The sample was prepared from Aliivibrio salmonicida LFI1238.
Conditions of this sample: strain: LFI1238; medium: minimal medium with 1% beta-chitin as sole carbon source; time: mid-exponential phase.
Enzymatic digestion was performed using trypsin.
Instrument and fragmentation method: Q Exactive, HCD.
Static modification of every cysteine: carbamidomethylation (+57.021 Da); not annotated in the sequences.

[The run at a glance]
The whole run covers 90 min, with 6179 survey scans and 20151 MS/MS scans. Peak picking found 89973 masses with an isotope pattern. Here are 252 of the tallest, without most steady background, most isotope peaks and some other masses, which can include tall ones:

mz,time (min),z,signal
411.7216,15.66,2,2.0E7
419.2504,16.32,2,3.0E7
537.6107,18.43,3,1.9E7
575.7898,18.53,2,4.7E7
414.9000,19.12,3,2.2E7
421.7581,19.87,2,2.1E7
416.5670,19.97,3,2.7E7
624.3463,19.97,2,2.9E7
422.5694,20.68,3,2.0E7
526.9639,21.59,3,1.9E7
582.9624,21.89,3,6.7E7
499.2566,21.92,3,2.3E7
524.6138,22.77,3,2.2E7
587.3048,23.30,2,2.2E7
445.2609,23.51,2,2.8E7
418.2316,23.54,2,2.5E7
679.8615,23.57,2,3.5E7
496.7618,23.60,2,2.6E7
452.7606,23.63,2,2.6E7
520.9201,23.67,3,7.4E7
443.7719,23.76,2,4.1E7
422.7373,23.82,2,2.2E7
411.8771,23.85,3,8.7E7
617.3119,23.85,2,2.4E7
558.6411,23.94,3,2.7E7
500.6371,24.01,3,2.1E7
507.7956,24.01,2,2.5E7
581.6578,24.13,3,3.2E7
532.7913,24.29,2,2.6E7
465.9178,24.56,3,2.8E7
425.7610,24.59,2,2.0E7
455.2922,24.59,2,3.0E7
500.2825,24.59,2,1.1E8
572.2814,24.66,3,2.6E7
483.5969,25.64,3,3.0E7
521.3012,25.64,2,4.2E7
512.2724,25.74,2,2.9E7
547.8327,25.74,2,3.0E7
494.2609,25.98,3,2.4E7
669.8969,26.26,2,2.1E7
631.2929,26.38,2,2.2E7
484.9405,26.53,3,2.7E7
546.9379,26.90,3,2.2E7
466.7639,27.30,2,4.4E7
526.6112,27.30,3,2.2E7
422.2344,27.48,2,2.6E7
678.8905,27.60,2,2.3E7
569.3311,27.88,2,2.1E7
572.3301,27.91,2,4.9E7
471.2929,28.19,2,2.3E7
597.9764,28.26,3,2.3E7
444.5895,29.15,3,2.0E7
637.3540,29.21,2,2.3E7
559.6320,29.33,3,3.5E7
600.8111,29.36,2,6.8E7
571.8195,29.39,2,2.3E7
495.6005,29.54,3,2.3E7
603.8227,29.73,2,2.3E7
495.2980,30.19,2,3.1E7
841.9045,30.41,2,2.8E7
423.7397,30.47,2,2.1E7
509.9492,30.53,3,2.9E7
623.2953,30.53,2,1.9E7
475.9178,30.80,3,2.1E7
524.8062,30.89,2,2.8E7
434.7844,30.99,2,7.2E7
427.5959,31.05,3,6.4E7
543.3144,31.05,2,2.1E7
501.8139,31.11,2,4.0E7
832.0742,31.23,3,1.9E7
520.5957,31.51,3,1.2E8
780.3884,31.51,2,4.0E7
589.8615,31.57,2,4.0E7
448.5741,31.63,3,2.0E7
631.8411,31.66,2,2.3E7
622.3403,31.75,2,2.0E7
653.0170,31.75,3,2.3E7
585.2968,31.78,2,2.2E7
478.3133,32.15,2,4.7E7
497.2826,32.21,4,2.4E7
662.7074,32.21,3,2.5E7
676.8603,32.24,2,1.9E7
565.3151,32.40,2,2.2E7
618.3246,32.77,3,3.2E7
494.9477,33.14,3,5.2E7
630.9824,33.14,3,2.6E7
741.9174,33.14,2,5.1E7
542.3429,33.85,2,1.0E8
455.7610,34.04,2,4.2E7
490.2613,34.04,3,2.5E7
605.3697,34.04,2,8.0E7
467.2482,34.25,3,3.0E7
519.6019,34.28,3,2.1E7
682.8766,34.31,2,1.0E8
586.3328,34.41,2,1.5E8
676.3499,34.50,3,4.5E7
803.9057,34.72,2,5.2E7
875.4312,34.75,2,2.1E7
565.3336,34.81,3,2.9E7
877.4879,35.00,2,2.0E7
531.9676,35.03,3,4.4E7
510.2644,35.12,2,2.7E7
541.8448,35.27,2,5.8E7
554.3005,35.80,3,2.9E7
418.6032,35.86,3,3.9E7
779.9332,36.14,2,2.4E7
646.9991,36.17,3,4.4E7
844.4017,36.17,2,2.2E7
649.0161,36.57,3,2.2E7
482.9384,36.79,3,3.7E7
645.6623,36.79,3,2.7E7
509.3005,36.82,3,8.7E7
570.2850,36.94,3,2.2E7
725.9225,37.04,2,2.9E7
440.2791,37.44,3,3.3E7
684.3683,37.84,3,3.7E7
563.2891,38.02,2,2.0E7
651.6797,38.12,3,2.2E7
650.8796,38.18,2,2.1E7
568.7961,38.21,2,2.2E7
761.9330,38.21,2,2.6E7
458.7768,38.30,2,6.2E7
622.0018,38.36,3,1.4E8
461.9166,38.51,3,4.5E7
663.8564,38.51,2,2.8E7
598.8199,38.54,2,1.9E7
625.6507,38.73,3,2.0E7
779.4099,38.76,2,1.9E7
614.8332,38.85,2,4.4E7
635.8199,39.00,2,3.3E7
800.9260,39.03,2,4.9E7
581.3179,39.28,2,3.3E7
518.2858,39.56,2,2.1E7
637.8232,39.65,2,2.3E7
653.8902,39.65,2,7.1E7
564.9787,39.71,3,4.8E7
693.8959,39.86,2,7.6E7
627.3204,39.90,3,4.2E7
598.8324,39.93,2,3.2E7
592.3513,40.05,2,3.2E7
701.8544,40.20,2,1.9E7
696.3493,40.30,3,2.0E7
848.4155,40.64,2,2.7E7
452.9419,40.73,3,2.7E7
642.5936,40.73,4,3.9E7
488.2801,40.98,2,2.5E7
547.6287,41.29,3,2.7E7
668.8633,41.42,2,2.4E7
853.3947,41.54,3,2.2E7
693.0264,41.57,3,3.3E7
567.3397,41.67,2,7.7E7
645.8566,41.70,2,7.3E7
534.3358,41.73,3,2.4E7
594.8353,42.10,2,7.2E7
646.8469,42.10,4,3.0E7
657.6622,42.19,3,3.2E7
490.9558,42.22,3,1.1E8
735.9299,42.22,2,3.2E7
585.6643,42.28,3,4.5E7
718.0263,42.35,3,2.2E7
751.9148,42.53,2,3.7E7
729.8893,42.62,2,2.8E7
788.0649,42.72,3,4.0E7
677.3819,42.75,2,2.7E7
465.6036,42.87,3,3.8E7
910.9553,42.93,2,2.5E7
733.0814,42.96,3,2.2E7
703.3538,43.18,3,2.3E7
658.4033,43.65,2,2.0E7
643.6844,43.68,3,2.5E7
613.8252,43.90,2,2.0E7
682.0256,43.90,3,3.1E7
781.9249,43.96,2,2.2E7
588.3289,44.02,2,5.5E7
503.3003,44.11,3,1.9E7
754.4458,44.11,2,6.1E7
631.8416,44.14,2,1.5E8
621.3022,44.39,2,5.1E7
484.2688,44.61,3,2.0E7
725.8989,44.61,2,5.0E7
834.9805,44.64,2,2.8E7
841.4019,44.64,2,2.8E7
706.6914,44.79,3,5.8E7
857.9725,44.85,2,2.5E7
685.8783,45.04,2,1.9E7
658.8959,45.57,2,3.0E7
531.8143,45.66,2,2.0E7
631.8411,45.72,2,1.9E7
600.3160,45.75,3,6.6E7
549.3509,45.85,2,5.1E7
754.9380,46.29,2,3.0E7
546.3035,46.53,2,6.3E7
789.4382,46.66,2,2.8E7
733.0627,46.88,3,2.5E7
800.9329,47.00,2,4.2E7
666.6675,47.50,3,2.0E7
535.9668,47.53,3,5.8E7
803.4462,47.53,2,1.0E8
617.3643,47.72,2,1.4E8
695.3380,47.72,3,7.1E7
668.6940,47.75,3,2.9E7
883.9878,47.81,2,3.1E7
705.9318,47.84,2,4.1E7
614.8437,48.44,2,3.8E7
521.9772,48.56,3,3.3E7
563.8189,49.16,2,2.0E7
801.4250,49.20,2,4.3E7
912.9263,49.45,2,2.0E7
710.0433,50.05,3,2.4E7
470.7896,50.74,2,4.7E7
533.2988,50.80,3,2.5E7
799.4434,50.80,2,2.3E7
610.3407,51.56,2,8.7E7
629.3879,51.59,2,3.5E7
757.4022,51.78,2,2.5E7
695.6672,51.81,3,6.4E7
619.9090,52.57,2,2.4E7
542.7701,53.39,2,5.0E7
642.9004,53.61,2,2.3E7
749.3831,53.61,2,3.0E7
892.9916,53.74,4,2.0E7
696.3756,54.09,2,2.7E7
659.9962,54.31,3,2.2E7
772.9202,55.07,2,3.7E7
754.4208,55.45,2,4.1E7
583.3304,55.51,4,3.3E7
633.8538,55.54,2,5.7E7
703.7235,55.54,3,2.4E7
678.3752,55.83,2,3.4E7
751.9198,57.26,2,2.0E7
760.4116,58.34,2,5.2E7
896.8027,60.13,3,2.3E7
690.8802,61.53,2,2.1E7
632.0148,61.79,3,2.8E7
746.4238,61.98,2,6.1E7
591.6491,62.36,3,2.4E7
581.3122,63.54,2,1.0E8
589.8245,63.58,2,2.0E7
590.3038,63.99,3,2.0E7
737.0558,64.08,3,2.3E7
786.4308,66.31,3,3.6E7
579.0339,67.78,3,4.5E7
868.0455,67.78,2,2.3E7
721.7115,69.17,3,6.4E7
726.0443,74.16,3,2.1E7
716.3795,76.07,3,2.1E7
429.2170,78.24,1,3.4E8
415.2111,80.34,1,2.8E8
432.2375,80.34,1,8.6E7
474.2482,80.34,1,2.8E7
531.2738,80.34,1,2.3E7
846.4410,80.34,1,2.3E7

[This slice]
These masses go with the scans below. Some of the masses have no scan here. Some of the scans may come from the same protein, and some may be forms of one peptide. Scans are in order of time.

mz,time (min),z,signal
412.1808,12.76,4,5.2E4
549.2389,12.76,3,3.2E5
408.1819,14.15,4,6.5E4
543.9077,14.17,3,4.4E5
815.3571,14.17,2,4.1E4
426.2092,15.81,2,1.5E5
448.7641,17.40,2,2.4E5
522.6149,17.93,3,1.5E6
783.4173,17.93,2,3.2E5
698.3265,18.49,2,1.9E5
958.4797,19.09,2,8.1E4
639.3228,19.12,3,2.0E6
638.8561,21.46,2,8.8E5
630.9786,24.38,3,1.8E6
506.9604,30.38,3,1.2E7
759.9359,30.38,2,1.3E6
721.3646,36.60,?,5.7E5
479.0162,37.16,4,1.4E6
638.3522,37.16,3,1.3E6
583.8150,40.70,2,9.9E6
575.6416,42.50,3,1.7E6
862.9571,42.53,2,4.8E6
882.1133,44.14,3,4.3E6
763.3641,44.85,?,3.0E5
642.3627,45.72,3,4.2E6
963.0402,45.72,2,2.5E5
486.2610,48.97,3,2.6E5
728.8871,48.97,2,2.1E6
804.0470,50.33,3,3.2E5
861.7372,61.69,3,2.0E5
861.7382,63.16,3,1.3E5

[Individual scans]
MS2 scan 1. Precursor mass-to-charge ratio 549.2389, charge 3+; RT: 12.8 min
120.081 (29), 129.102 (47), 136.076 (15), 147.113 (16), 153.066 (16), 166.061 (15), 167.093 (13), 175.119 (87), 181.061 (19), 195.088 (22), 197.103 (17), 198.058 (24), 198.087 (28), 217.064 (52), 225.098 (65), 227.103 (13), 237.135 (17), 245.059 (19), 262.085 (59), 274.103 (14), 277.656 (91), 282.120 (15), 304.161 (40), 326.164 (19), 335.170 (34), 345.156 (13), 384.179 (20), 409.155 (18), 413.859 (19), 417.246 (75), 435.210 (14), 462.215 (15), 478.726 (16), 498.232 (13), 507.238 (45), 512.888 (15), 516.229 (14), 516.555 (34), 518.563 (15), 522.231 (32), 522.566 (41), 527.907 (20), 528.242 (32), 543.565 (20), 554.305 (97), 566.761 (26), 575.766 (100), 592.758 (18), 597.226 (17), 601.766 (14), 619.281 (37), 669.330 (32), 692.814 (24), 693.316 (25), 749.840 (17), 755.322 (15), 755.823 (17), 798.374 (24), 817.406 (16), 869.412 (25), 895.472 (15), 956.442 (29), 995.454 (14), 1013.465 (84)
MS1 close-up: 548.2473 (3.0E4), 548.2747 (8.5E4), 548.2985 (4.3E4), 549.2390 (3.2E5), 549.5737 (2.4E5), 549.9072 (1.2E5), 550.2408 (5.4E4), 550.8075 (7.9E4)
Annotated peaks: imm(F) at 120.081, int HG-28 at 167.093, y1 at 175.119, int HG at 195.088, int SH-28 at 197.103, b2-64 at 198.087, int SH at 225.098, b2-17 at 245.059, b2 at 262.085, y4^2+ at 277.656, int SHG at 282.120, y2 at 304.161, y5-18^2+ at 326.164, y5^2+ at 335.170, b3-64 at 345.156, b3 at 409.155, y3 at 417.246, y7^2+ at 435.210, y12^3+ at 462.215, y8^2+ at 478.726, y9-18^2+ at 498.232, y9^2+ at 507.238, precursor-64^3+ at 527.907, precursor-64^3+ isotope at 528.242, precursor-17^3+ at 543.565, y4 at 554.305, y10-18^2+ at 566.761, y10^2+ at 575.766, y11^2+ at 619.281, y5 at 669.330, y12^2+ at 692.814, y12^2+ isotope at 693.316, y13^2+ at 749.840, y6 at 798.374, y7 at 869.412, y8 at 956.442, y9-18 at 995.454, y9 at 1013.465
Peptide: M[+15.9949]NFSHGSAEDHIER (prob. 99%)

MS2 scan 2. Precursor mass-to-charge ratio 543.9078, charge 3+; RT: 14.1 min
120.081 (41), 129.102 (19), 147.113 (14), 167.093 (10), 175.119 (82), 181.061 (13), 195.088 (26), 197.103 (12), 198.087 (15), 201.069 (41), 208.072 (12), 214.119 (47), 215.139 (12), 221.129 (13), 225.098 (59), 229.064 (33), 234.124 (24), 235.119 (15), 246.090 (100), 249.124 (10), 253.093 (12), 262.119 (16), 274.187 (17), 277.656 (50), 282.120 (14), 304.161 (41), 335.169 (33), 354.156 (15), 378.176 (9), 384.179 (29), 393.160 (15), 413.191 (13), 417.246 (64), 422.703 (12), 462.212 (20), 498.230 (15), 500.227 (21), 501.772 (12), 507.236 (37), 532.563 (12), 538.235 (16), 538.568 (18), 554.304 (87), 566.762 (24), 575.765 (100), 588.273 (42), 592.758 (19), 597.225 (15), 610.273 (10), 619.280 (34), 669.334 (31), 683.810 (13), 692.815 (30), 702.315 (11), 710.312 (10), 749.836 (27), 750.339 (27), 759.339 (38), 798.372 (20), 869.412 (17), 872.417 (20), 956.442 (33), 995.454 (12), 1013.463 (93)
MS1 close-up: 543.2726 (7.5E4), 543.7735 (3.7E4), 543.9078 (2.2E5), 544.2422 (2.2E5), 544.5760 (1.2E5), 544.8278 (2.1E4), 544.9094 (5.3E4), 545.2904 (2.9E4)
Relative to scan 1, the neutral mass is about 15.99 Da lighter. Shared peaks include that scan's y8, y9, y9^2+, y10^2+, y11^2+, y12^2+, y12^3+ and y13^2+. Shifted by that mass: scan 1's b2 to 246.090, b3 to 393.160.
Annotated peaks: imm(F) at 120.081, int HG-28 at 167.093, y1 at 175.119, int HG at 195.088, int SH-28 at 197.103, int SH at 225.098, b2-17 at 229.064, int NF-28 at 234.124, b2 at 246.090, int DH at 253.093, int NF at 262.119, y4^2+ at 277.656, int SHG at 282.120, y2 at 304.161, y5^2+ at 335.169, b3 at 393.160, y11^3+ at 413.191, y3 at 417.246, y12^3+ at 462.212, y9-18^2+ at 498.230, y13^3+ at 500.227, y9^2+ at 507.236, precursor-17^3+ at 538.235, precursor-17^3+ isotope at 538.568, y4 at 554.304, y10-18^2+ at 566.762, y10^2+ at 575.765, y11-18^2+ at 610.273, y11^2+ at 619.280, y5 at 669.334, y12-18^2+ at 683.810, y12^2+ at 692.815, y13^2+ at 749.836, y13^2+ isotope at 750.339, y6 at 798.372, y7 at 869.412, y8 at 956.442, y9-18 at 995.454, y9 at 1013.463
Peptide: MNFSHGSAEDHIER (prob. 99%)

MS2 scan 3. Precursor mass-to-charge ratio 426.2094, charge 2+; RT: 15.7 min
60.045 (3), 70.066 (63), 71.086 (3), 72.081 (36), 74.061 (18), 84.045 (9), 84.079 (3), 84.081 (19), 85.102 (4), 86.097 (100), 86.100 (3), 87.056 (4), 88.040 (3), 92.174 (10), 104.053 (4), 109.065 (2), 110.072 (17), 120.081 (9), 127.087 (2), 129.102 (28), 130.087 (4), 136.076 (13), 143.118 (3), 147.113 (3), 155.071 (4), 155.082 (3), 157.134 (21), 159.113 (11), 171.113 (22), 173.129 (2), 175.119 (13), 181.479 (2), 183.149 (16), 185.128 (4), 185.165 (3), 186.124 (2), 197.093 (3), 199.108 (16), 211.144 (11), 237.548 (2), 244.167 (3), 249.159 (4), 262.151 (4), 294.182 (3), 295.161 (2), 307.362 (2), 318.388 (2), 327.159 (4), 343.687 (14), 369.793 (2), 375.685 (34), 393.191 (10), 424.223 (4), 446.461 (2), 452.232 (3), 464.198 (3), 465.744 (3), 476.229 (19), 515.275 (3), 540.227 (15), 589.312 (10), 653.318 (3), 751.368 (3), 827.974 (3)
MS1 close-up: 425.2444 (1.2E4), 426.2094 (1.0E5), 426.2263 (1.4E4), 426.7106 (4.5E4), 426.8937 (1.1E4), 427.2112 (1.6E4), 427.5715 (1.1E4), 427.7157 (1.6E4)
Annotated peaks: imm(S) at 60.045, imm(P) at 70.066, a1 at 74.061, imm(L/I) at 86.097, imm(M) at 104.053, a2 at 171.113, y1 at 175.119, int PL-28 at 183.149, b2 at 199.108, int PL at 211.144, y2 at 262.151, b3-18 at 294.182, y5-64^2+ at 295.161, y5^2+ at 327.159, y6-64^2+ at 343.687, y6^2+ at 375.685, y3 at 393.191, y4-64 at 476.229, y4 at 540.227, y5-64 at 589.312
Peptide: TPLM[+15.9949]MSR (prob. 99%)

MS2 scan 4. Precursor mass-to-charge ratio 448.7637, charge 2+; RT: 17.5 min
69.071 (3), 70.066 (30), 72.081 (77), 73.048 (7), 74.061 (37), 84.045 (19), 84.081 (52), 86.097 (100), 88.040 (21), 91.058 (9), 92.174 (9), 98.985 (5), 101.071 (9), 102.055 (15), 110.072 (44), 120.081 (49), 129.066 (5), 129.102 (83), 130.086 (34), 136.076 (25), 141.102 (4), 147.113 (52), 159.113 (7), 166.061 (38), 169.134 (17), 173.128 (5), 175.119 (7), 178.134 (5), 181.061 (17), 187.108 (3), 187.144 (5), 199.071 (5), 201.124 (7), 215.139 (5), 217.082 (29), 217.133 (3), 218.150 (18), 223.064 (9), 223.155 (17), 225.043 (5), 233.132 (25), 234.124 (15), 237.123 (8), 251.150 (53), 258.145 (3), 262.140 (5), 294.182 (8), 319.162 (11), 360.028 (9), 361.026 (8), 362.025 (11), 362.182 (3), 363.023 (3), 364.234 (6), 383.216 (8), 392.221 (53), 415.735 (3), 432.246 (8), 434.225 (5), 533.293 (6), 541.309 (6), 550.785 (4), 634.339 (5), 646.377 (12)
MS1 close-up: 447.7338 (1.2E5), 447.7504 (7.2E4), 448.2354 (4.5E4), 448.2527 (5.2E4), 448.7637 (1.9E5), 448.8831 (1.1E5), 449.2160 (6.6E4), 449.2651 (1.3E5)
Annotated peaks: imm(T) at 74.061, imm(K-17) at 84.081, imm(L/I) at 86.097, imm(D) at 88.040, imm(H) at 110.072, y1-18 at 129.102, y1-17 at 130.086, y1 at 147.113, a2 at 223.155, b2 at 251.150, y5-18^2+ at 258.145, y2 at 262.140, y3 at 319.162, b3 at 364.234, y7-18^2+ at 383.216, y7^2+ at 392.221, y4 at 432.246, y5 at 533.293, y6 at 646.377
Peptide: IHLTIGDK (prob. 99%)

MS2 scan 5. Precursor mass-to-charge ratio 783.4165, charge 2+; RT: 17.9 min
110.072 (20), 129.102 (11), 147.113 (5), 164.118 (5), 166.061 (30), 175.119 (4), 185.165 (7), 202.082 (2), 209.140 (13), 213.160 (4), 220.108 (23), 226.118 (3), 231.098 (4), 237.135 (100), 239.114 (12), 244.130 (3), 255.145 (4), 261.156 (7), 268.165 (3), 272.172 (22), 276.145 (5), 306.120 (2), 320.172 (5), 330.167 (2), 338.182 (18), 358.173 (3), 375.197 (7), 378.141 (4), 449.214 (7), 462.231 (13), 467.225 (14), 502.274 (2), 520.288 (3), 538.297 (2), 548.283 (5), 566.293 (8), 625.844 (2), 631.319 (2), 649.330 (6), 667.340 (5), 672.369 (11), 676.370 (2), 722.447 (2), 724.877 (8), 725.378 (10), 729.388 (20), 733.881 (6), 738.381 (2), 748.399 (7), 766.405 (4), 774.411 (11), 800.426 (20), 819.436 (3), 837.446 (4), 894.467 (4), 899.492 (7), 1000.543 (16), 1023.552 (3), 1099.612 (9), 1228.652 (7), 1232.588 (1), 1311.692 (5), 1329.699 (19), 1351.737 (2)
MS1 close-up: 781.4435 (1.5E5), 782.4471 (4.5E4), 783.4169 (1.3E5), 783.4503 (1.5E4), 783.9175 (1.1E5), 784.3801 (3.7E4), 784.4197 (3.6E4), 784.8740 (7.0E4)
Annotated peaks: imm(H) at 110.072, y1-18 at 129.102, y1 at 147.113, int SN at 202.082, a2 at 209.140, int AGP at 226.118, int TE at 231.098, b2 at 237.135, int HT at 239.114, y2-17 at 244.130, y2 at 261.156, int GPL at 268.165, b3-18 at 320.172, int TEV at 330.167, b3 at 338.182, y3-17 at 358.173, y3 at 375.197, b4-18 at 449.214, y4 at 462.231, b4 at 467.225, a5 at 538.297, b5-18 at 548.283, b5 at 566.293, b6-18 at 649.330, b6 at 667.340, y6 at 672.369, y14-18^2+ at 724.877, y14-18^2+ isotope at 725.378, y7 at 729.388, y14^2+ at 733.881, b7-18 at 748.399, b7 at 766.405, precursor-18^2+ at 774.411, y8 at 800.426, b8-18 at 819.436, b8 at 837.446, b9 at 894.467, y9 at 899.492, y10 at 1000.543, y11 at 1099.612, y12 at 1228.652, y13-18 at 1311.692, y13 at 1329.699
Peptide: VHTEVTVAGPLSNNK (prob. 99%)

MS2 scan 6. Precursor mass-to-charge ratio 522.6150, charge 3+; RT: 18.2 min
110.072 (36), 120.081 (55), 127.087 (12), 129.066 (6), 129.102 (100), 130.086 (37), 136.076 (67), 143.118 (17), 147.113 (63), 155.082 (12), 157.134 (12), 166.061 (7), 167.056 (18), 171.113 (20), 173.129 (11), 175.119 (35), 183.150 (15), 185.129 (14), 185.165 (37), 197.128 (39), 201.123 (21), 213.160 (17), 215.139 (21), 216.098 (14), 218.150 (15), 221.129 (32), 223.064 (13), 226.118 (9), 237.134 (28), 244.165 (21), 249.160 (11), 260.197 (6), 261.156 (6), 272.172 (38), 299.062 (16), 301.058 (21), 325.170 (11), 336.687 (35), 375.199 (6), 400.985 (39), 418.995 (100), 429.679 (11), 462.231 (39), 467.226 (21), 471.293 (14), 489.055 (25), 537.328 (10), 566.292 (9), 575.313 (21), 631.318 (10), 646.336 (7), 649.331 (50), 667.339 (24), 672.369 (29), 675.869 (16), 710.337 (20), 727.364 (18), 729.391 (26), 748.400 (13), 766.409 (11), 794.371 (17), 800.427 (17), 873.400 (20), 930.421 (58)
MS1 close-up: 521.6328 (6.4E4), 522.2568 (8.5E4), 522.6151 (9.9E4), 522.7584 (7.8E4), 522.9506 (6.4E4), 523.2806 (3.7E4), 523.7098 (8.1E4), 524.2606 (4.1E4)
Same neutral mass as scan 5, in a different charge state and at about the same time. The peaks in common include that scan's b7, y1, y2, y3, y4, y6, y7 and y8.
Annotated peaks: imm(H) at 110.072, y1-18 at 129.102, y1-17 at 130.086, y1 at 147.113, int AGP at 226.118, b2 at 237.134, y2 at 261.156, b6-18^2+ at 325.170, y6^2+ at 336.687, y3 at 375.199, y4 at 462.231, b4 at 467.226, b5 at 566.292, y5 at 575.313, b6-18 at 649.331, b6 at 667.339, y6 at 672.369, y7 at 729.391, b7-18 at 748.400, b7 at 766.409, y8 at 800.427
Peptide: VHTEVTVAGPLSNNK (prob. 99%)

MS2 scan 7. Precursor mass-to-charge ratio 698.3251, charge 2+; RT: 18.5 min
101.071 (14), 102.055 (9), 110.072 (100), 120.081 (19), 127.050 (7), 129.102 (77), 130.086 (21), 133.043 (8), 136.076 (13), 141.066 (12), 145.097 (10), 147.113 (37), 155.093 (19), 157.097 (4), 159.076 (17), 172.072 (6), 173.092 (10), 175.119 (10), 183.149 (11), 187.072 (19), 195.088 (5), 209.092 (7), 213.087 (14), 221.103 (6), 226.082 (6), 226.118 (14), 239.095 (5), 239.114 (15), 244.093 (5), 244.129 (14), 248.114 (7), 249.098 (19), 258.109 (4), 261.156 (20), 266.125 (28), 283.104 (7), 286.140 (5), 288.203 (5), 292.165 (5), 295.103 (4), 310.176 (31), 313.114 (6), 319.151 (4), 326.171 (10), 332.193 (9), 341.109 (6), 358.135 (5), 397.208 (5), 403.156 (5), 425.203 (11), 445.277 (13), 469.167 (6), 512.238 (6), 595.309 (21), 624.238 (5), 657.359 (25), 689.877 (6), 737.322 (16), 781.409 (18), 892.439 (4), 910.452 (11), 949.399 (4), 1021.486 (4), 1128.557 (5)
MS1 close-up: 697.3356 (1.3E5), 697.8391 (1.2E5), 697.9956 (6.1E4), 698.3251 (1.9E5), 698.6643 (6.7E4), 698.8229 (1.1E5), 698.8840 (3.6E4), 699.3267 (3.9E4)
Annotated peaks: imm(Q) at 101.071, imm(E) at 102.055, y1-18 at 129.102, y1-17 at 130.086, imm(Y) at 136.076, y1 at 147.113, a2 at 159.076, b2 at 187.072, b3-18 at 226.082, int SVG-18 at 226.118, b3 at 244.093, int SVG at 244.129, int GLD at 286.140, y2-18 at 292.165, y2 at 310.176, b4-17 at 341.109, b4 at 358.135, y3 at 425.203, b5-17 at 469.167, y5 at 595.309, y7 at 781.409, y8-18 at 892.439, y8 at 910.452, y9-17 at 1021.486
Peptide: GEGNQESVGLDYK (prob. 99%)

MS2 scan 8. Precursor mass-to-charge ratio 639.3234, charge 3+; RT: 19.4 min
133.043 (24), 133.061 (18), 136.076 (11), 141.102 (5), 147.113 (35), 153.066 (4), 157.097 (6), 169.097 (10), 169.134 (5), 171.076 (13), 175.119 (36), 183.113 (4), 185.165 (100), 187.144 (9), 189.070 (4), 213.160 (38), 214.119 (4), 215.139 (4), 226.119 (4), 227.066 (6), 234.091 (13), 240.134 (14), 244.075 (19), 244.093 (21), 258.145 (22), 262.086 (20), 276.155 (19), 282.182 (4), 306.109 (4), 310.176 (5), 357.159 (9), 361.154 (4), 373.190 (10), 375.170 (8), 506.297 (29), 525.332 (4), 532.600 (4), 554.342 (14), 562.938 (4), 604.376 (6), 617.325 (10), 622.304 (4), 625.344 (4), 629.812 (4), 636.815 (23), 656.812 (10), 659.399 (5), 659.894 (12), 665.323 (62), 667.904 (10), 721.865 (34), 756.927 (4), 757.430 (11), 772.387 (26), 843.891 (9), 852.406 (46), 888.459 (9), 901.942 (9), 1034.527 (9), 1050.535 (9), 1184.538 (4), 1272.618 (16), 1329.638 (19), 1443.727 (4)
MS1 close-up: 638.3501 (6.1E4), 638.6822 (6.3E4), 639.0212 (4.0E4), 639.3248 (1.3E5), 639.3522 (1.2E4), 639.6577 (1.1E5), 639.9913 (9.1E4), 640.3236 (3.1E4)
Annotated peaks: imm(C(cam)) at 133.043, int PA-28 at 141.102, y1 at 147.113, int PA at 169.097, a2 at 185.165, int TL-28 at 187.144, b2 at 213.160, int TL at 215.139, int GPA at 226.119, int CT-28 at 234.091, int CT-18 at 244.075, y2-18 at 258.145, int CT at 262.086, y2 at 276.155, int CTL-18 at 357.159, int VCT at 361.154, b3 at 373.190, int CTL at 375.170, y5 at 617.325, y11^2+ at 636.815, y12-17^2+ at 656.812, y12^2+ at 665.323, y13^2+ at 721.865, y14^2+ at 772.387, y15-17^2+ at 843.891, y15^2+ at 852.406, y7 at 888.459, y16^2+ at 901.942, y11 at 1272.618, y12 at 1329.638
Peptide: IVCTLGPATDRDNNLEK (prob. 99%)

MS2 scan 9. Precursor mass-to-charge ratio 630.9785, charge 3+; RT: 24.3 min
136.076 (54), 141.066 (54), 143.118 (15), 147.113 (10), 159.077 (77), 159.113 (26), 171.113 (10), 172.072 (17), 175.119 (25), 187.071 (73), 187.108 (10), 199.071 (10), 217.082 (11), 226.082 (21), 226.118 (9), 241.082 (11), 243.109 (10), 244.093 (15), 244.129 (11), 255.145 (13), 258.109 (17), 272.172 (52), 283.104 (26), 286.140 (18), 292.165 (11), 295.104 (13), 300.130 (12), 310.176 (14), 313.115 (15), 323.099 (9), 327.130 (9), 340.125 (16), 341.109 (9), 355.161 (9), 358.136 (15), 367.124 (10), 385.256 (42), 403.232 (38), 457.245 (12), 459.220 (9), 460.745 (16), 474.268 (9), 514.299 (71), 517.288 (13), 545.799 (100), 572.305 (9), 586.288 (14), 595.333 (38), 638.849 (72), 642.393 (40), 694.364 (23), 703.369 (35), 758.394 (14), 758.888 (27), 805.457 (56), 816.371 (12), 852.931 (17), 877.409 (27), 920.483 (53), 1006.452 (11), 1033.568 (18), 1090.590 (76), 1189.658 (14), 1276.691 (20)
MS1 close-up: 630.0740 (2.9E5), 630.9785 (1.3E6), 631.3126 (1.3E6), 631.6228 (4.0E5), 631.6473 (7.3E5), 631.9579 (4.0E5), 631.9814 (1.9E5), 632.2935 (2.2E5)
Relative to scan 7, the neutral mass is about 495.28 Da heavier. The peaks in common include that scan's b2, b3 and b4. Moved by the same mass: scan 7's y1 to 642.393 (y5 here), y2 to 805.457 (y6 here), y3 to 920.483 (y7 here), y5 to 1090.590 (y9 here), y7 to 1276.691 (y11 here).
Annotated peaks: imm(Y) at 136.076, int GL-28 at 143.118, a2 at 159.077, int SV-28 at 159.113, int GL at 171.113, int GN at 172.072, y1 at 175.119, b2 at 187.071, int SV at 187.108, int ES-18 at 199.071, int ES at 217.082, b3-18 at 226.082, int SVG-18 at 226.118, int NQ at 243.109, b3 at 244.093, int SVG at 244.129, y2-17 at 255.145, int QE at 258.109, y2 at 272.172, int GLD at 286.140, int YK at 292.165, int GNQ at 300.130, b4-18 at 340.125, b4-17 at 341.109, b4 at 358.136, y3 at 385.256, y6^2+ at 403.232, y7^2+ at 460.745, y4 at 514.299, y8^2+ at 517.288, y9^2+ at 545.799, y10^2+ at 595.333, y11^2+ at 638.849, y5 at 642.393, y12-18^2+ at 694.364, y12^2+ at 703.369, y13-18^2+ at 758.394, y13-17^2+ at 758.888, y6 at 805.457, y15^2+ at 852.931, y7 at 920.483, y8 at 1033.568, y9 at 1090.590, y10 at 1189.658, y11 at 1276.691
Peptide: GEGNQESVGLDYKELPR (prob. 99%)
Likely interfering peptide: NKSEIEDAEYQEFYK, charge 3, m/z 631.62; its peaks: y1 at 147.113, y2 at 310.176, y3 at 457.245, b4 at 459.220, b5 at 572.305, y4 at 586.288, b7 at 816.371, y6 at 877.409, y7 at 1006.452

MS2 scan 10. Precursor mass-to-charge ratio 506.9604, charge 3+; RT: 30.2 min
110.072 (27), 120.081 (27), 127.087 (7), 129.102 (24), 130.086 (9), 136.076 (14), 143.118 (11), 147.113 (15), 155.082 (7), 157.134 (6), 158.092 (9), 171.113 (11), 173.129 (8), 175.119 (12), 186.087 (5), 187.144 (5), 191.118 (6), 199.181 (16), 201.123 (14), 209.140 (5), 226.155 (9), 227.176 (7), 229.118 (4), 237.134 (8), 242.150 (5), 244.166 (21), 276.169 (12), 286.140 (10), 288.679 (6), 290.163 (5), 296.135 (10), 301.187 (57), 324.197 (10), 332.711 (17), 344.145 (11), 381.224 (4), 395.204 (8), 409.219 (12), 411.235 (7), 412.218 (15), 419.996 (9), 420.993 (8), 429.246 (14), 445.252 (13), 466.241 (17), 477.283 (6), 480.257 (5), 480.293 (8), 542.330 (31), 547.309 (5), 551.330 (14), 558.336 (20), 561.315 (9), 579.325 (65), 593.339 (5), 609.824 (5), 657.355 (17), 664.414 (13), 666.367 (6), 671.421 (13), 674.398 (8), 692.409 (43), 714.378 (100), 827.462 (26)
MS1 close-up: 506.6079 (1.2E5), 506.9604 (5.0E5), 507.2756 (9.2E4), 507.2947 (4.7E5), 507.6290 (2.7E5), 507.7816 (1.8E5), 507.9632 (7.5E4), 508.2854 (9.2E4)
Annotated peaks: imm(H) at 110.072, int GP-28 at 127.087, y1-18 at 129.102, y1-17 at 130.086, a2 at 143.118, y1 at 147.113, int GP at 155.082, int QG-28 at 158.092, b2 at 171.113, int QG at 186.087, int IL-28 at 199.181, int DL-28 at 201.123, int HV-28 at 209.140, y2-18 at 226.155, int IL at 227.176, int DL at 229.118, int HV at 237.134, int LQ at 242.150, y2 at 244.166, int LGD at 286.140, b6^2+ at 290.163, int GTH at 296.135, y3 at 301.187, a4 at 381.224, int GTHV at 395.204, b4 at 409.219, y4-18 at 411.235, y4-17 at 412.218, y4 at 429.246, y5 at 542.330, a6 at 551.330, b6-18 at 561.315, b6 at 579.325, y6 at 657.355, a7 at 664.414, y13-17^2+ at 666.367, b7-18 at 674.398, b7 at 692.409, y7 at 714.378, y8 at 827.462
Peptide: LGTHVAILGDLQGPK (prob. 99%)
Likely interfering peptide: DDIIIGVNR, charge 2, m/z 507.78; its peaks: y1 at 175.119, b3 at 344.145, y4 at 445.252, y5 at 558.336, y6 at 671.421

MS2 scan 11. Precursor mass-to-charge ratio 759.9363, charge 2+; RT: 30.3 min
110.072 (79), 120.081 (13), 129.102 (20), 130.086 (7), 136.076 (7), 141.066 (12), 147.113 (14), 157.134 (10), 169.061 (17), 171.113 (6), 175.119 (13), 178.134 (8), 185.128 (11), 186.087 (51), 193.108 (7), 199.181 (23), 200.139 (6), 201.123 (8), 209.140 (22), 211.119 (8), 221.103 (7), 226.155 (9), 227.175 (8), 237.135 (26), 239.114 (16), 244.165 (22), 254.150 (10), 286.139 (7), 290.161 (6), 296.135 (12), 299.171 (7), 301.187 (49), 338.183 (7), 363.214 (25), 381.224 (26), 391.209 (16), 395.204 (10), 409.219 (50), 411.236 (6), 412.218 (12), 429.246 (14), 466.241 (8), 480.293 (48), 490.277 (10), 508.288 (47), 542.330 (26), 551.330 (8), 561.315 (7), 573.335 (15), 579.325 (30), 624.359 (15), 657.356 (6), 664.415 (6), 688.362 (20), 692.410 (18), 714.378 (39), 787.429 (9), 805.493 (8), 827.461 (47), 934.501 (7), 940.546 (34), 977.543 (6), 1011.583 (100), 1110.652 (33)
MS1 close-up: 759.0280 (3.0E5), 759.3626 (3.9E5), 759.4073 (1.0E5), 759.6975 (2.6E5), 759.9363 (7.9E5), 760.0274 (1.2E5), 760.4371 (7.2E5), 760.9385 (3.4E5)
Same neutral mass as scan 10, in a different charge state and at about the same time. The peaks in common include that scan's y1, y2, y3, y4, y5, y6, y7 and y8.
Annotated peaks: imm(H) at 110.072, y1-18 at 129.102, y1-17 at 130.086, y1 at 147.113, int AI-28 at 157.134, b2 at 171.113, int AI at 185.128, int IL-28 at 199.181, int HV-28 at 209.140, int TH-28 at 211.119, int TH-18 at 221.103, y2-18 at 226.155, int IL at 227.175, int HV at 237.135, int TH at 239.114, y2 at 244.165, b3-18 at 254.150, int LGD at 286.139, int GTH at 296.135, y3 at 301.187, int THV at 338.183, a4 at 381.224, b4-18 at 391.209, int GTHV at 395.204, b4 at 409.219, y4-18 at 411.236, y4-17 at 412.218, y4 at 429.246, a5 at 480.293, b5-18 at 490.277, b5 at 508.288, y5 at 542.330, a6 at 551.330, b6-18 at 561.315, b6 at 579.325, y12^2+ at 624.359, y6 at 657.356, a7 at 664.415, b7 at 692.410, y7 at 714.378, b8 at 805.493, y8 at 827.461, y9 at 940.546, b10 at 977.543, y10 at 1011.583, y11 at 1110.652
Peptide: LGTHVAILGDLQGPK (prob. 99%)
Likely interfering peptide: ANLEGEQHTDVM[+15.9949]FVDAEVVR, charge 3, m/z 759.03; its peaks: y1 at 175.119, b2 at 186.087, b3 at 299.171, y5 at 573.335, y6 at 688.362, y7 at 787.429, y8 at 934.501

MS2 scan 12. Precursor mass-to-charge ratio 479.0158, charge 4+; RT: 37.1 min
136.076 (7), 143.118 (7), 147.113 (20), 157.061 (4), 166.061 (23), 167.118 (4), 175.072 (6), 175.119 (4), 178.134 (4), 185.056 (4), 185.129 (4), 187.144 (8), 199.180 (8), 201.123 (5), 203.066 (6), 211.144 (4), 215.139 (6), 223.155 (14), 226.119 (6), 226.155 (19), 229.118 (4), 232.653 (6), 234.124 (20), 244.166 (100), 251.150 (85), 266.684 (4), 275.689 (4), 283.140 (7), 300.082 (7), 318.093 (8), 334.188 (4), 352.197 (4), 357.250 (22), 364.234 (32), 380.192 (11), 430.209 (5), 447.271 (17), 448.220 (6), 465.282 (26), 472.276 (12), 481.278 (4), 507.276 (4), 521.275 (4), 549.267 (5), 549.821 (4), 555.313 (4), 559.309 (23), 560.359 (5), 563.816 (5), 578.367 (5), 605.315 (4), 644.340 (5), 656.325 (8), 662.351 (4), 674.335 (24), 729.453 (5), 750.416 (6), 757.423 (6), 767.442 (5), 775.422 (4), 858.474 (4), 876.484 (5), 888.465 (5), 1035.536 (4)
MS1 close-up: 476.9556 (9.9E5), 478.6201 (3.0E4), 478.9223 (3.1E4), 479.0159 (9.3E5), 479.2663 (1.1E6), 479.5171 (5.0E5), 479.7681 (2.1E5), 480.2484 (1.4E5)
Relative to scan 4, the neutral mass is about 1016.52 Da heavier. Shared peaks include that scan's b2, b3 and y1.
Annotated peaks: y1 at 147.113, int DS-28 at 175.072, int DS-18 at 185.056, int LT-28 at 187.144, int LD-28 at 201.123, int DS at 203.066, int LP at 211.144, int LT at 215.139, a2 at 223.155, y2-18 at 226.155, int LD at 229.118, y2 at 244.166, b2 at 251.150, int DSD-18 at 300.082, int DSD at 318.093, int HLT-18 at 334.188, int HLT at 352.197, y3 at 357.250, b3 at 364.234, b4-18 at 447.271, int GDKF at 448.220, b4 at 465.282, y4 at 472.276, y5 at 559.309, b5-18 at 560.359, b10^2+ at 563.816, b5 at 578.367, y6-18 at 656.325, y6 at 674.335, b7 at 750.416, y8 at 888.465, y9 at 1035.536
Peptide: IHLTIGDKFTLDSDLPK (prob. 99%)

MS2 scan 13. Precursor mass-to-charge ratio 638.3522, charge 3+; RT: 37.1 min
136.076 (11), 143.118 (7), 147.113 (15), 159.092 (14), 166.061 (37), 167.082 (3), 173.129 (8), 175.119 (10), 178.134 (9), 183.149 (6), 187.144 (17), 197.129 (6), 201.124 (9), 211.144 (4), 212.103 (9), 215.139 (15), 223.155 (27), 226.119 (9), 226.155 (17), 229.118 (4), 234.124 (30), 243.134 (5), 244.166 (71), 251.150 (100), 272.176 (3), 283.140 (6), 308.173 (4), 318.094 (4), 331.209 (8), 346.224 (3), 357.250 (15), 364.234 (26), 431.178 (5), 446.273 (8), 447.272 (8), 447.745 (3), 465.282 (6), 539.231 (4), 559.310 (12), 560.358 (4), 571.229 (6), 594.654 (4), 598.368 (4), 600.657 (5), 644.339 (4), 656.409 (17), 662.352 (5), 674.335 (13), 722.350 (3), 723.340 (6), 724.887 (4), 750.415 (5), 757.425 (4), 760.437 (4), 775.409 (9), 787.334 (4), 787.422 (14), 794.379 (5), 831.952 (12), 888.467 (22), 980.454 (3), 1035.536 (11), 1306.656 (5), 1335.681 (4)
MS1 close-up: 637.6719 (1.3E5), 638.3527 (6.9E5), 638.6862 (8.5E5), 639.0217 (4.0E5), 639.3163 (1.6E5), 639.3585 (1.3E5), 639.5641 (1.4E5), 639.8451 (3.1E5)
The same neutral mass as scan 12, in a different charge state and at about the same time. Shared peaks include that scan's b7, y1, y2, y3, y5, y6, y8 and y9.
Annotated peaks: y1 at 147.113, int LP-28 at 183.149, int LT-28 at 187.144, int LT-18 at 197.129, int LD-28 at 201.124, int LP at 211.144, int LT at 215.139, a2 at 223.155, y2-18 at 226.155, int LD at 229.118, y2 at 244.166, b2 at 251.150, int DSD at 318.094, b3-18 at 346.224, y3 at 357.250, b3 at 364.234, int LDSD at 431.178, b4-18 at 447.272, b4 at 465.282, y5 at 559.310, b5-18 at 560.358, y16^3+ at 600.657, y6 at 674.335, y13^2+ at 724.887, b7 at 750.415, y14^2+ at 775.409, y7 at 787.422, y15^2+ at 831.952, y8 at 888.467, y9 at 1035.536, y12 at 1335.681
Peptide: IHLTIGDKFTLDSDLPK (prob. 99%)

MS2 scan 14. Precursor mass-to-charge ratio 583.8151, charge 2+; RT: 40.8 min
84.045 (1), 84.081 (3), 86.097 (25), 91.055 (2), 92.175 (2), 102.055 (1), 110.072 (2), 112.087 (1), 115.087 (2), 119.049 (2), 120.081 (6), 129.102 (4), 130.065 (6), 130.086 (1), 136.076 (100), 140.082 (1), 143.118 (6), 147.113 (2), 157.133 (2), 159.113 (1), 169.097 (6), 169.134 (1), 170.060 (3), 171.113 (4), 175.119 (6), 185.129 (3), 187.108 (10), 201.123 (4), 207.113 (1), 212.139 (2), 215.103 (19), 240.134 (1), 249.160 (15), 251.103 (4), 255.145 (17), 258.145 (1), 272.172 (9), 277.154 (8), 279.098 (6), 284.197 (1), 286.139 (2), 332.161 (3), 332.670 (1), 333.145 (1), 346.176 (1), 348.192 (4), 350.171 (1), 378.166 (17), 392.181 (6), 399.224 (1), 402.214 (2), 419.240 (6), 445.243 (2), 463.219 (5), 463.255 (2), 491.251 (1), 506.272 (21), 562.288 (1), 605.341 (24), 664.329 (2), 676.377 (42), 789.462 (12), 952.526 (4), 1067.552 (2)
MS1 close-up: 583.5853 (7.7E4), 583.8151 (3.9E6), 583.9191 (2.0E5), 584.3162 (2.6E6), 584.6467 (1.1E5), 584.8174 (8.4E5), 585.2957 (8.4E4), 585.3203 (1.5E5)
Annotated peaks: imm(L/I) at 86.097, imm(R-17) at 112.087, imm(F) at 120.081, imm(Y) at 136.076, int AV-28 at 143.118, int LA-28 at 157.133, int AV at 171.113, y1 at 175.119, int LA at 185.129, a2 at 187.108, b2 at 215.103, int AVS-18 at 240.134, int YL-28 at 249.160, int DY-28 at 251.103, y2-17 at 255.145, int AVS at 258.145, y2 at 272.172, int YL at 277.154, int DY at 279.098, int LAV at 284.197, int SFP at 332.161, int YLA at 348.192, a3 at 350.171, b3 at 378.166, int DYL at 392.181, y3-17 at 402.214, y3 at 419.240, int DYLA at 463.219, a4 at 463.255, b4 at 491.251, y4 at 506.272, b5 at 562.288, y5 at 605.341, y6 at 676.377, y7 at 789.462, y8 at 952.526, y9 at 1067.552
Peptide: VDYLAVSFPR (prob. 99%)

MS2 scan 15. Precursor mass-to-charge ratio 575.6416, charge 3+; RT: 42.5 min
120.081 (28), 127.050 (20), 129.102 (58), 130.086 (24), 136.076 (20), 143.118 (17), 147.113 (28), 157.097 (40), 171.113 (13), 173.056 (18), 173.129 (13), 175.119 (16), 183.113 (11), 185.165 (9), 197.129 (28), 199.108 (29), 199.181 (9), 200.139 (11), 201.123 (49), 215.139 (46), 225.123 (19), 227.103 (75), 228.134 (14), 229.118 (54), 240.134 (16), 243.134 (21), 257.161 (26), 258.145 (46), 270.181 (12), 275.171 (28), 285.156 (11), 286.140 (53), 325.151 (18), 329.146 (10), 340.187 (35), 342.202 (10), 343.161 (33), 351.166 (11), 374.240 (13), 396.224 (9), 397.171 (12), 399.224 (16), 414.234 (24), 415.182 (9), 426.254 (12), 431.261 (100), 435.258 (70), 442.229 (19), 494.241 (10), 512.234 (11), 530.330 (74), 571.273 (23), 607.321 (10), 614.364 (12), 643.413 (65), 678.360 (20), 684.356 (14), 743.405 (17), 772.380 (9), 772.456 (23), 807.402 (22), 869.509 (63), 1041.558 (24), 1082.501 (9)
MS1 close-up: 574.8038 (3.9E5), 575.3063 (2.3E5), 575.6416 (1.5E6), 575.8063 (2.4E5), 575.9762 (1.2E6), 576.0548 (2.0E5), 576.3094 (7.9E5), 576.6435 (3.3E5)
Annotated peaks: y1-18 at 129.102, y1-17 at 130.086, int LG-28 at 143.118, y1 at 147.113, int GV at 157.097, int LG at 171.113, b2 at 173.056, int PE-28 at 199.108, int VQ-28 at 200.139, int DL-28 at 201.123, int EI-28 at 215.139, int EI-18 at 225.123, int PE at 227.103, int VQ at 228.134, int DL at 229.118, int EI at 243.134, y2-18 at 257.161, a3 at 258.145, int LGV at 270.181, y2 at 275.171, int GVQ at 285.156, b3 at 286.140, b4-18 at 325.151, int PEL at 340.187, int VEI at 342.202, b4 at 343.161, y3 at 374.240, int LGVE at 399.224, y4-17 at 414.234, int EIGD at 415.182, y8-18^2+ at 426.254, y4 at 431.261, y8^2+ at 435.258, b5 at 442.229, y5 at 530.330, b6 at 571.273, y6 at 643.413, b7 at 684.356, y7 at 772.456, y8 at 869.509, y10 at 1041.558, b11 at 1082.501
Peptide: GDLGVEIGDPELVGVQK (prob. 99%)

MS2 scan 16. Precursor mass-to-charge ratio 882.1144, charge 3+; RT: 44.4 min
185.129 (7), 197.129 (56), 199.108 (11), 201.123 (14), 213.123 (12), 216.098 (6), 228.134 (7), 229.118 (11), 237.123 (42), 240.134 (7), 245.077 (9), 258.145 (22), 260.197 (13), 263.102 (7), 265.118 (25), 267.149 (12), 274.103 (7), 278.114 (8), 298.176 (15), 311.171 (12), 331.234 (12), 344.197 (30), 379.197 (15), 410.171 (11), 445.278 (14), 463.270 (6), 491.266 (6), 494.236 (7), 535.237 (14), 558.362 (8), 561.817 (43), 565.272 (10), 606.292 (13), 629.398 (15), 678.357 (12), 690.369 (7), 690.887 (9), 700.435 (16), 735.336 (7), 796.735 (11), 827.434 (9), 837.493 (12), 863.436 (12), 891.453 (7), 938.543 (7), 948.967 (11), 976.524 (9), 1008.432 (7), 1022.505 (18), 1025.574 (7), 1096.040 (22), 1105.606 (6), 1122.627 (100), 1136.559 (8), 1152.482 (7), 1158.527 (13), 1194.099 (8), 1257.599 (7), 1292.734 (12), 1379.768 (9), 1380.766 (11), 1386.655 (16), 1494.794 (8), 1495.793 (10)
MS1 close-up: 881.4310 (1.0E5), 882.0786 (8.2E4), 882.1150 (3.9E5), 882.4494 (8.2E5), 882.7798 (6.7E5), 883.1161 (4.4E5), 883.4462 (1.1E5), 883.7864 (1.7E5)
Annotated peaks: int AI at 185.129, int PV at 197.129, int TP at 199.108, int VT at 201.123, int IN at 228.134, b3-18 at 240.134, int DE at 245.077, b3 at 258.145, y2 at 260.197, int FD at 263.102, int SAD at 274.103, int VTP at 298.176, y3 at 331.234, int PVF at 344.197, int FFD at 410.171, y4 at 445.278, int PVFF at 491.266, int PSTHA at 494.236, y5 at 558.362, y11^2+ at 561.817, int PSTHAA at 565.272, int PVFFD at 606.292, y6 at 629.398, y7 at 700.435, int PVFFDE at 735.336, y8 at 837.493, b8 at 863.436, y18^2+ at 891.453, y9 at 938.543, y19^2+ at 948.967, y20^2+ at 1022.505, y10 at 1025.574, y21^2+ at 1096.040, y11-17 at 1105.606, y11 at 1122.627, y22-18^2+ at 1136.559, y23^2+ at 1194.099, y13 at 1292.734, y14 at 1379.768, y14 isotope at 1380.766, y15 at 1494.794, y15 isotope at 1495.793
Peptide: GVTPVFFDESADSGLPSTHAAINALK (prob. 99%)

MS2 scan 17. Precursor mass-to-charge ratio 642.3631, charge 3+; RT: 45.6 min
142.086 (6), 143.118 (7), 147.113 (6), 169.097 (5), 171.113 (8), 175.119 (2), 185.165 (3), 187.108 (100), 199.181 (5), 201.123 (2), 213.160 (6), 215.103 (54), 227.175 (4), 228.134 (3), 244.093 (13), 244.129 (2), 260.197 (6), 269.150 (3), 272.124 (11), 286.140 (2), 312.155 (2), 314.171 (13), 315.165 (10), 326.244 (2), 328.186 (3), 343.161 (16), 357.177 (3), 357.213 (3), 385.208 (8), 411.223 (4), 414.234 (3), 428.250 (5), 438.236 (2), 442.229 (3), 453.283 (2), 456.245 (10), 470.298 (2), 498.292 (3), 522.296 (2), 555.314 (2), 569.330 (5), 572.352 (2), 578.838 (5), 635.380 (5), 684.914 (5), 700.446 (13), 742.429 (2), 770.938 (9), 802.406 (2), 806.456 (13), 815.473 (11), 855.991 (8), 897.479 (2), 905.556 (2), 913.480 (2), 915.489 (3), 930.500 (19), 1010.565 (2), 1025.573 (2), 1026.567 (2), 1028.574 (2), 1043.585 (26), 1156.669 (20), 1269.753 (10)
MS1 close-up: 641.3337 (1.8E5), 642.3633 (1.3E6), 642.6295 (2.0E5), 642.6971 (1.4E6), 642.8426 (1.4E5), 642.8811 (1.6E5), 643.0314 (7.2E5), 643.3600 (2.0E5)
Annotated peaks: int VA-28 at 143.118, y1 at 147.113, int VA at 171.113, int VL-28 at 185.165, a2 at 187.108, int LL-28 at 199.181, int VL at 213.160, b2 at 215.103, int LL at 227.175, int VQ at 228.134, int AGD at 244.093, y2 at 260.197, int GDV at 272.124, b3 at 314.171, int VLL at 326.244, int DVL at 328.186, int VAGD at 343.161, a4 at 357.213, b4 at 385.208, a5 at 414.234, b5 at 442.229, y4-17 at 470.298, y9^2+ at 522.296, y10^2+ at 578.838, y11^2+ at 635.380, y12^2+ at 684.914, y6 at 700.446, y13^2+ at 742.429, y14^2+ at 770.938, y15^2+ at 806.456, y7 at 815.473, y16^2+ at 855.991, y8-17 at 913.480, y8 at 930.500, y9-18 at 1025.573, y9-17 at 1026.567, y9 at 1043.585, y10 at 1156.669, y11 at 1269.753
Peptide: DVVAGDVLLLDDGRVQLK (prob. 99%)

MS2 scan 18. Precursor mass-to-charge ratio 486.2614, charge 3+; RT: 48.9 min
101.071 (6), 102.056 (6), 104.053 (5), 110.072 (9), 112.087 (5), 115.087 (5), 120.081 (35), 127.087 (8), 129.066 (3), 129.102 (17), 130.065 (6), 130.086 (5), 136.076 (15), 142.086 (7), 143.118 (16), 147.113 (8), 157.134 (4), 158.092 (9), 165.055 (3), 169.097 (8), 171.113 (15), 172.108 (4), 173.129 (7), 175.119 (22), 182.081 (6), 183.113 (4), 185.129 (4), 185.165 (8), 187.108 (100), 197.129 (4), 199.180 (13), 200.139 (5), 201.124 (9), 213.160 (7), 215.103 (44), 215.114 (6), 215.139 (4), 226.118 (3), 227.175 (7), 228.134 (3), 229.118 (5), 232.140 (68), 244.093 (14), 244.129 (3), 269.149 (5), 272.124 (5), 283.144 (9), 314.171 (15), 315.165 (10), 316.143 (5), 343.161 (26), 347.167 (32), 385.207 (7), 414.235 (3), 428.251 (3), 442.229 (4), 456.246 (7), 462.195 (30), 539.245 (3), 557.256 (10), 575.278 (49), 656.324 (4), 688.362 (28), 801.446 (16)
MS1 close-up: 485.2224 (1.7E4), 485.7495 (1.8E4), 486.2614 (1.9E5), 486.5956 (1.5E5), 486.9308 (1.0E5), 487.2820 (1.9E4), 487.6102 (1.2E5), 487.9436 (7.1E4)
Relative to scan 17, this peptide measures about 468.31 Da lighter. Shared peaks include scan 17's b2, b3, b4 and b5. Shifted by that mass: that scan's y6 to 232.140 (y2 here), y7 to 347.167 (y3 here), y8 to 462.195 (y4 here), y9 to 575.278 (y5 here), y10 to 688.362 (y6 here).
Annotated peaks: int AG-28 at 101.071, imm(R-17) at 112.087, int AG at 129.066, int VA-28 at 143.118, y1-17 at 158.092, int VA at 171.113, y1 at 175.119, int VL-28 at 185.165, a2 at 187.108, int LL-28 at 199.180, int LD-28 at 201.124, int VL at 213.160, b2 at 215.103, y2-17 at 215.114, int LL at 227.175, int VAG at 228.134, int LD at 229.118, y2 at 232.140, int AGD at 244.093, int GDV at 272.124, b3 at 314.171, int VAGD at 343.161, y3 at 347.167, b4 at 385.207, a5 at 414.235, b5 at 442.229, y4 at 462.195, b6-18 at 539.245, b6 at 557.256, y5 at 575.278, b7 at 656.324, y6 at 688.362, y7 at 801.446
Peptide: DVVAGDVLLLDDGR (prob. 99%)

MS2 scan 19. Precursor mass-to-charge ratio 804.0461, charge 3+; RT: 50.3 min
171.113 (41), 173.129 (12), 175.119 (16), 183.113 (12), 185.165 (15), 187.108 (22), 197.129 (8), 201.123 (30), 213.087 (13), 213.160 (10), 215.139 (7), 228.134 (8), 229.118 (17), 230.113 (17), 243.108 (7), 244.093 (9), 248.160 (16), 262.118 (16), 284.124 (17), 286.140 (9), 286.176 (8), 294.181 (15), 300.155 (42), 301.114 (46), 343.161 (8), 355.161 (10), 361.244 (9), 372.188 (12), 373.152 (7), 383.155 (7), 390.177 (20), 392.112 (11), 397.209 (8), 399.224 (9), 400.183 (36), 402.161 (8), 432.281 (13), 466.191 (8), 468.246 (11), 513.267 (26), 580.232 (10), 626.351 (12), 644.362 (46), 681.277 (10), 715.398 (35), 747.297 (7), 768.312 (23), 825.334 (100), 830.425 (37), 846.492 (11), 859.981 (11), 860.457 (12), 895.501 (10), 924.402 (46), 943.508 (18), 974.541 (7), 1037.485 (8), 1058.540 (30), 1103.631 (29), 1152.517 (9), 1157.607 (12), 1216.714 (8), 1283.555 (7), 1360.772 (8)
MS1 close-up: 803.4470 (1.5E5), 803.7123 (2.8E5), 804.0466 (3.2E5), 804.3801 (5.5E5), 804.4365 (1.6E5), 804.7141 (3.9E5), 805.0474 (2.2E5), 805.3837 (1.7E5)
Annotated peaks: y1 at 175.119, b3 at 301.114, int DQV at 343.161, a4 at 372.188, b4-17 at 383.155, b4 at 400.183, int TQGD at 402.161, y3 at 466.191, b5 at 513.267, y4 at 580.232, b6 at 626.351, y5 at 681.277, y6 at 768.312, y7 at 825.334, y8 at 924.402, y9 at 1037.485, y10 at 1152.517, y11 at 1283.555
Peptide: GDQVIITQGDVMDIVGSTNCMR at M+1 (prob. 98%)

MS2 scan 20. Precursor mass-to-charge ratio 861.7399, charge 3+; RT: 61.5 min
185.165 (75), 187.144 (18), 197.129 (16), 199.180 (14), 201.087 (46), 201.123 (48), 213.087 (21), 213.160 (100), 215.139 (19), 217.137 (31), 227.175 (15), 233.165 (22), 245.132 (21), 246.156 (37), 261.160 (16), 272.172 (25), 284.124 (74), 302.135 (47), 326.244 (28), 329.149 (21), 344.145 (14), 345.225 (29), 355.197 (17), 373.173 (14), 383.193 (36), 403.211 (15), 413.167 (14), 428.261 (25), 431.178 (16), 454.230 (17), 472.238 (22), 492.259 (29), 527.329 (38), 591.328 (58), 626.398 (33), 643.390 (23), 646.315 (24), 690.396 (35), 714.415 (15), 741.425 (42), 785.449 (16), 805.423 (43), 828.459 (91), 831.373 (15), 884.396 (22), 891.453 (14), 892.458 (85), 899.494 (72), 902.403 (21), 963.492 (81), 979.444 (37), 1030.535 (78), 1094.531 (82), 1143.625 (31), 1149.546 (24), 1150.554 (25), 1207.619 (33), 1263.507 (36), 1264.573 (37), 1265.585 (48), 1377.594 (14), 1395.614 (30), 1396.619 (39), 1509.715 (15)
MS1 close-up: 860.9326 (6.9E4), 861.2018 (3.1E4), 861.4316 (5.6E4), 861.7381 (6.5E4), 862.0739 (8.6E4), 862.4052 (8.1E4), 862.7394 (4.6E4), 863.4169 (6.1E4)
Annotated peaks: b2 at 201.087, y2 at 246.156, b3-18 at 284.124, b3 at 302.135, int DDI at 344.145, y3 at 345.225, int ASDV at 373.173, b4-18 at 383.193, y7^2+ at 403.211, y4-64 at 428.261, int ATEE at 431.178, b5-18 at 454.230, b5 at 472.238, y4 at 492.259, y5-64 at 527.329, y5 at 591.328, y6-64 at 626.398, y6 at 690.396, y7-64 at 741.425, y7 at 805.423, y8-64 at 828.459, b8 at 831.373, b9-18 at 884.396, y8 at 892.458, y9-64 at 899.494, b9 at 902.403, y9 at 963.492, y10-64 at 1030.535, y10 at 1094.531, y11-64 at 1143.625, y11 at 1207.619, b12 at 1263.507
Peptide: AETVATEEAMDDIIMASDVVM[+15.9949]VAR (prob. 99%)

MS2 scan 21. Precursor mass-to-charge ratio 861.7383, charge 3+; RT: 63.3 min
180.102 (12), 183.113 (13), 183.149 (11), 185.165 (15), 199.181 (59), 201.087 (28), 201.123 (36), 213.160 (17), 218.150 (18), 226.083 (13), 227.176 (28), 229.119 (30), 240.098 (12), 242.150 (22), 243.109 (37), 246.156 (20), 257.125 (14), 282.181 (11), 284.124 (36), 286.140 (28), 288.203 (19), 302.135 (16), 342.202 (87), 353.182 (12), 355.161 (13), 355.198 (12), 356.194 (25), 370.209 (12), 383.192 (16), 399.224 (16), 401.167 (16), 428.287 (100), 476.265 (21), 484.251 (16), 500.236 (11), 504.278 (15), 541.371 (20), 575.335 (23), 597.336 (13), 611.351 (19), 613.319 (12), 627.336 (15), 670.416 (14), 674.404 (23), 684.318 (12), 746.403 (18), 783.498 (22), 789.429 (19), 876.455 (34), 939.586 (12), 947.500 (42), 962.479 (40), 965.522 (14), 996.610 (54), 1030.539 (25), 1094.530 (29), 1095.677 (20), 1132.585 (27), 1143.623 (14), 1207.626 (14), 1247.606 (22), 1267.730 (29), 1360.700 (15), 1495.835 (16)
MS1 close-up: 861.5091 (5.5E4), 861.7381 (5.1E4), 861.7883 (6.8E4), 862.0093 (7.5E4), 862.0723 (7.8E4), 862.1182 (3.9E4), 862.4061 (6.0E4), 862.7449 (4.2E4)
Same precursor as scan 20, but 2 min later. A modification may sit on another residue here, which would move the fragments between the two sites. Shared peaks include that scan's b2, b3, y2, y10 and y11.
Annotated peaks: b2 at 201.087, y2 at 246.156, b3-18 at 284.124, b3 at 302.135, int DII at 342.202, b4-18 at 383.192, y4 at 476.265, y5 at 575.335, y6 at 674.404, b7-18 at 684.318, y7 at 789.429, y8 at 876.455, y9 at 947.500, y10-64 at 1030.539, y10 at 1094.530, y11-64 at 1143.623, y11 at 1207.626
Peptide: AETVATEEAMDDIIM[+15.9949]ASDVVMVAR (prob. 90%)

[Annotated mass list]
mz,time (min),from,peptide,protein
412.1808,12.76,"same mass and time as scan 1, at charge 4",M[+15.9949]NFSHGSAEDHIER,pykA
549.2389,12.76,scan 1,M[+15.9949]NFSHGSAEDHIER,pykA
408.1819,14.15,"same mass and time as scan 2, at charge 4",MNFSHGSAEDHIER,pykA
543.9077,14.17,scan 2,MNFSHGSAEDHIER,pykA
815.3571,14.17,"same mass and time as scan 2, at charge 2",MNFSHGSAEDHIER,pykA
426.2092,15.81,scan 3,TPLM[+15.9949]MSR,pykA
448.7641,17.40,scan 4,IHLTIGDK,pykA
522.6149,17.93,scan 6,VHTEVTVAGPLSNNK,pykA
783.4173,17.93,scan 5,VHTEVTVAGPLSNNK,pykA
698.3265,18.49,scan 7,GEGNQESVGLDYK,pykA
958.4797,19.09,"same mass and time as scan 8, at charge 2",IVCTLGPATDRDNNLEK,pykA
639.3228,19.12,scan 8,IVCTLGPATDRDNNLEK,pykA
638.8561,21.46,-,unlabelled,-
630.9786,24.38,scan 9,GEGNQESVGLDYKELPR,pykA
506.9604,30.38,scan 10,LGTHVAILGDLQGPK,pykA
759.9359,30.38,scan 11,LGTHVAILGDLQGPK,pykA
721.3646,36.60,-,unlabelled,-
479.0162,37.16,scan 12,IHLTIGDKFTLDSDLPK,pykA
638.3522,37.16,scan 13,IHLTIGDKFTLDSDLPK,pykA
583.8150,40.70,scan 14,VDYLAVSFPR,pykA
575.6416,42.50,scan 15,GDLGVEIGDPELVGVQK,pykA
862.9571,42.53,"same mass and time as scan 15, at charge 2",GDLGVEIGDPELVGVQK,pykA
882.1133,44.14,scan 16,GVTPVFFDESADSGLPSTHAAINALK,pykA
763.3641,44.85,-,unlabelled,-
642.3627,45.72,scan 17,DVVAGDVLLLDDGRVQLK,pykA
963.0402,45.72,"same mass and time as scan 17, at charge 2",DVVAGDVLLLDDGRVQLK,pykA
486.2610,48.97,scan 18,DVVAGDVLLLDDGR,pykA
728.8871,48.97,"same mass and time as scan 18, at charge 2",DVVAGDVLLLDDGR,pykA
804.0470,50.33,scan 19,GDQVIITQGDVMDIVGSTNCMR at M+1,pykA
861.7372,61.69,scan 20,AETVATEEAMDDIIMASDVVM[+15.9949]VAR,pykA
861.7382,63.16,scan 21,AETVATEEAMDDIIM[+15.9949]ASDVVMVAR,pykA

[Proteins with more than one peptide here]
- Scans 1, 2, 3, 4, 5, 6, 7, 8, 9, 10, 11, 12, 13, 14, 15, 16, 17, 18, 19, 20 and 21: 16 peptides of Pyruvate kinase (pykA, B6ERK0). These scans cover residues 10-26, 37-50, 61-75, 86-137, 146-160, 190-199, 227-267, 391-397, 422-447 and 455-476 of its 481 residues.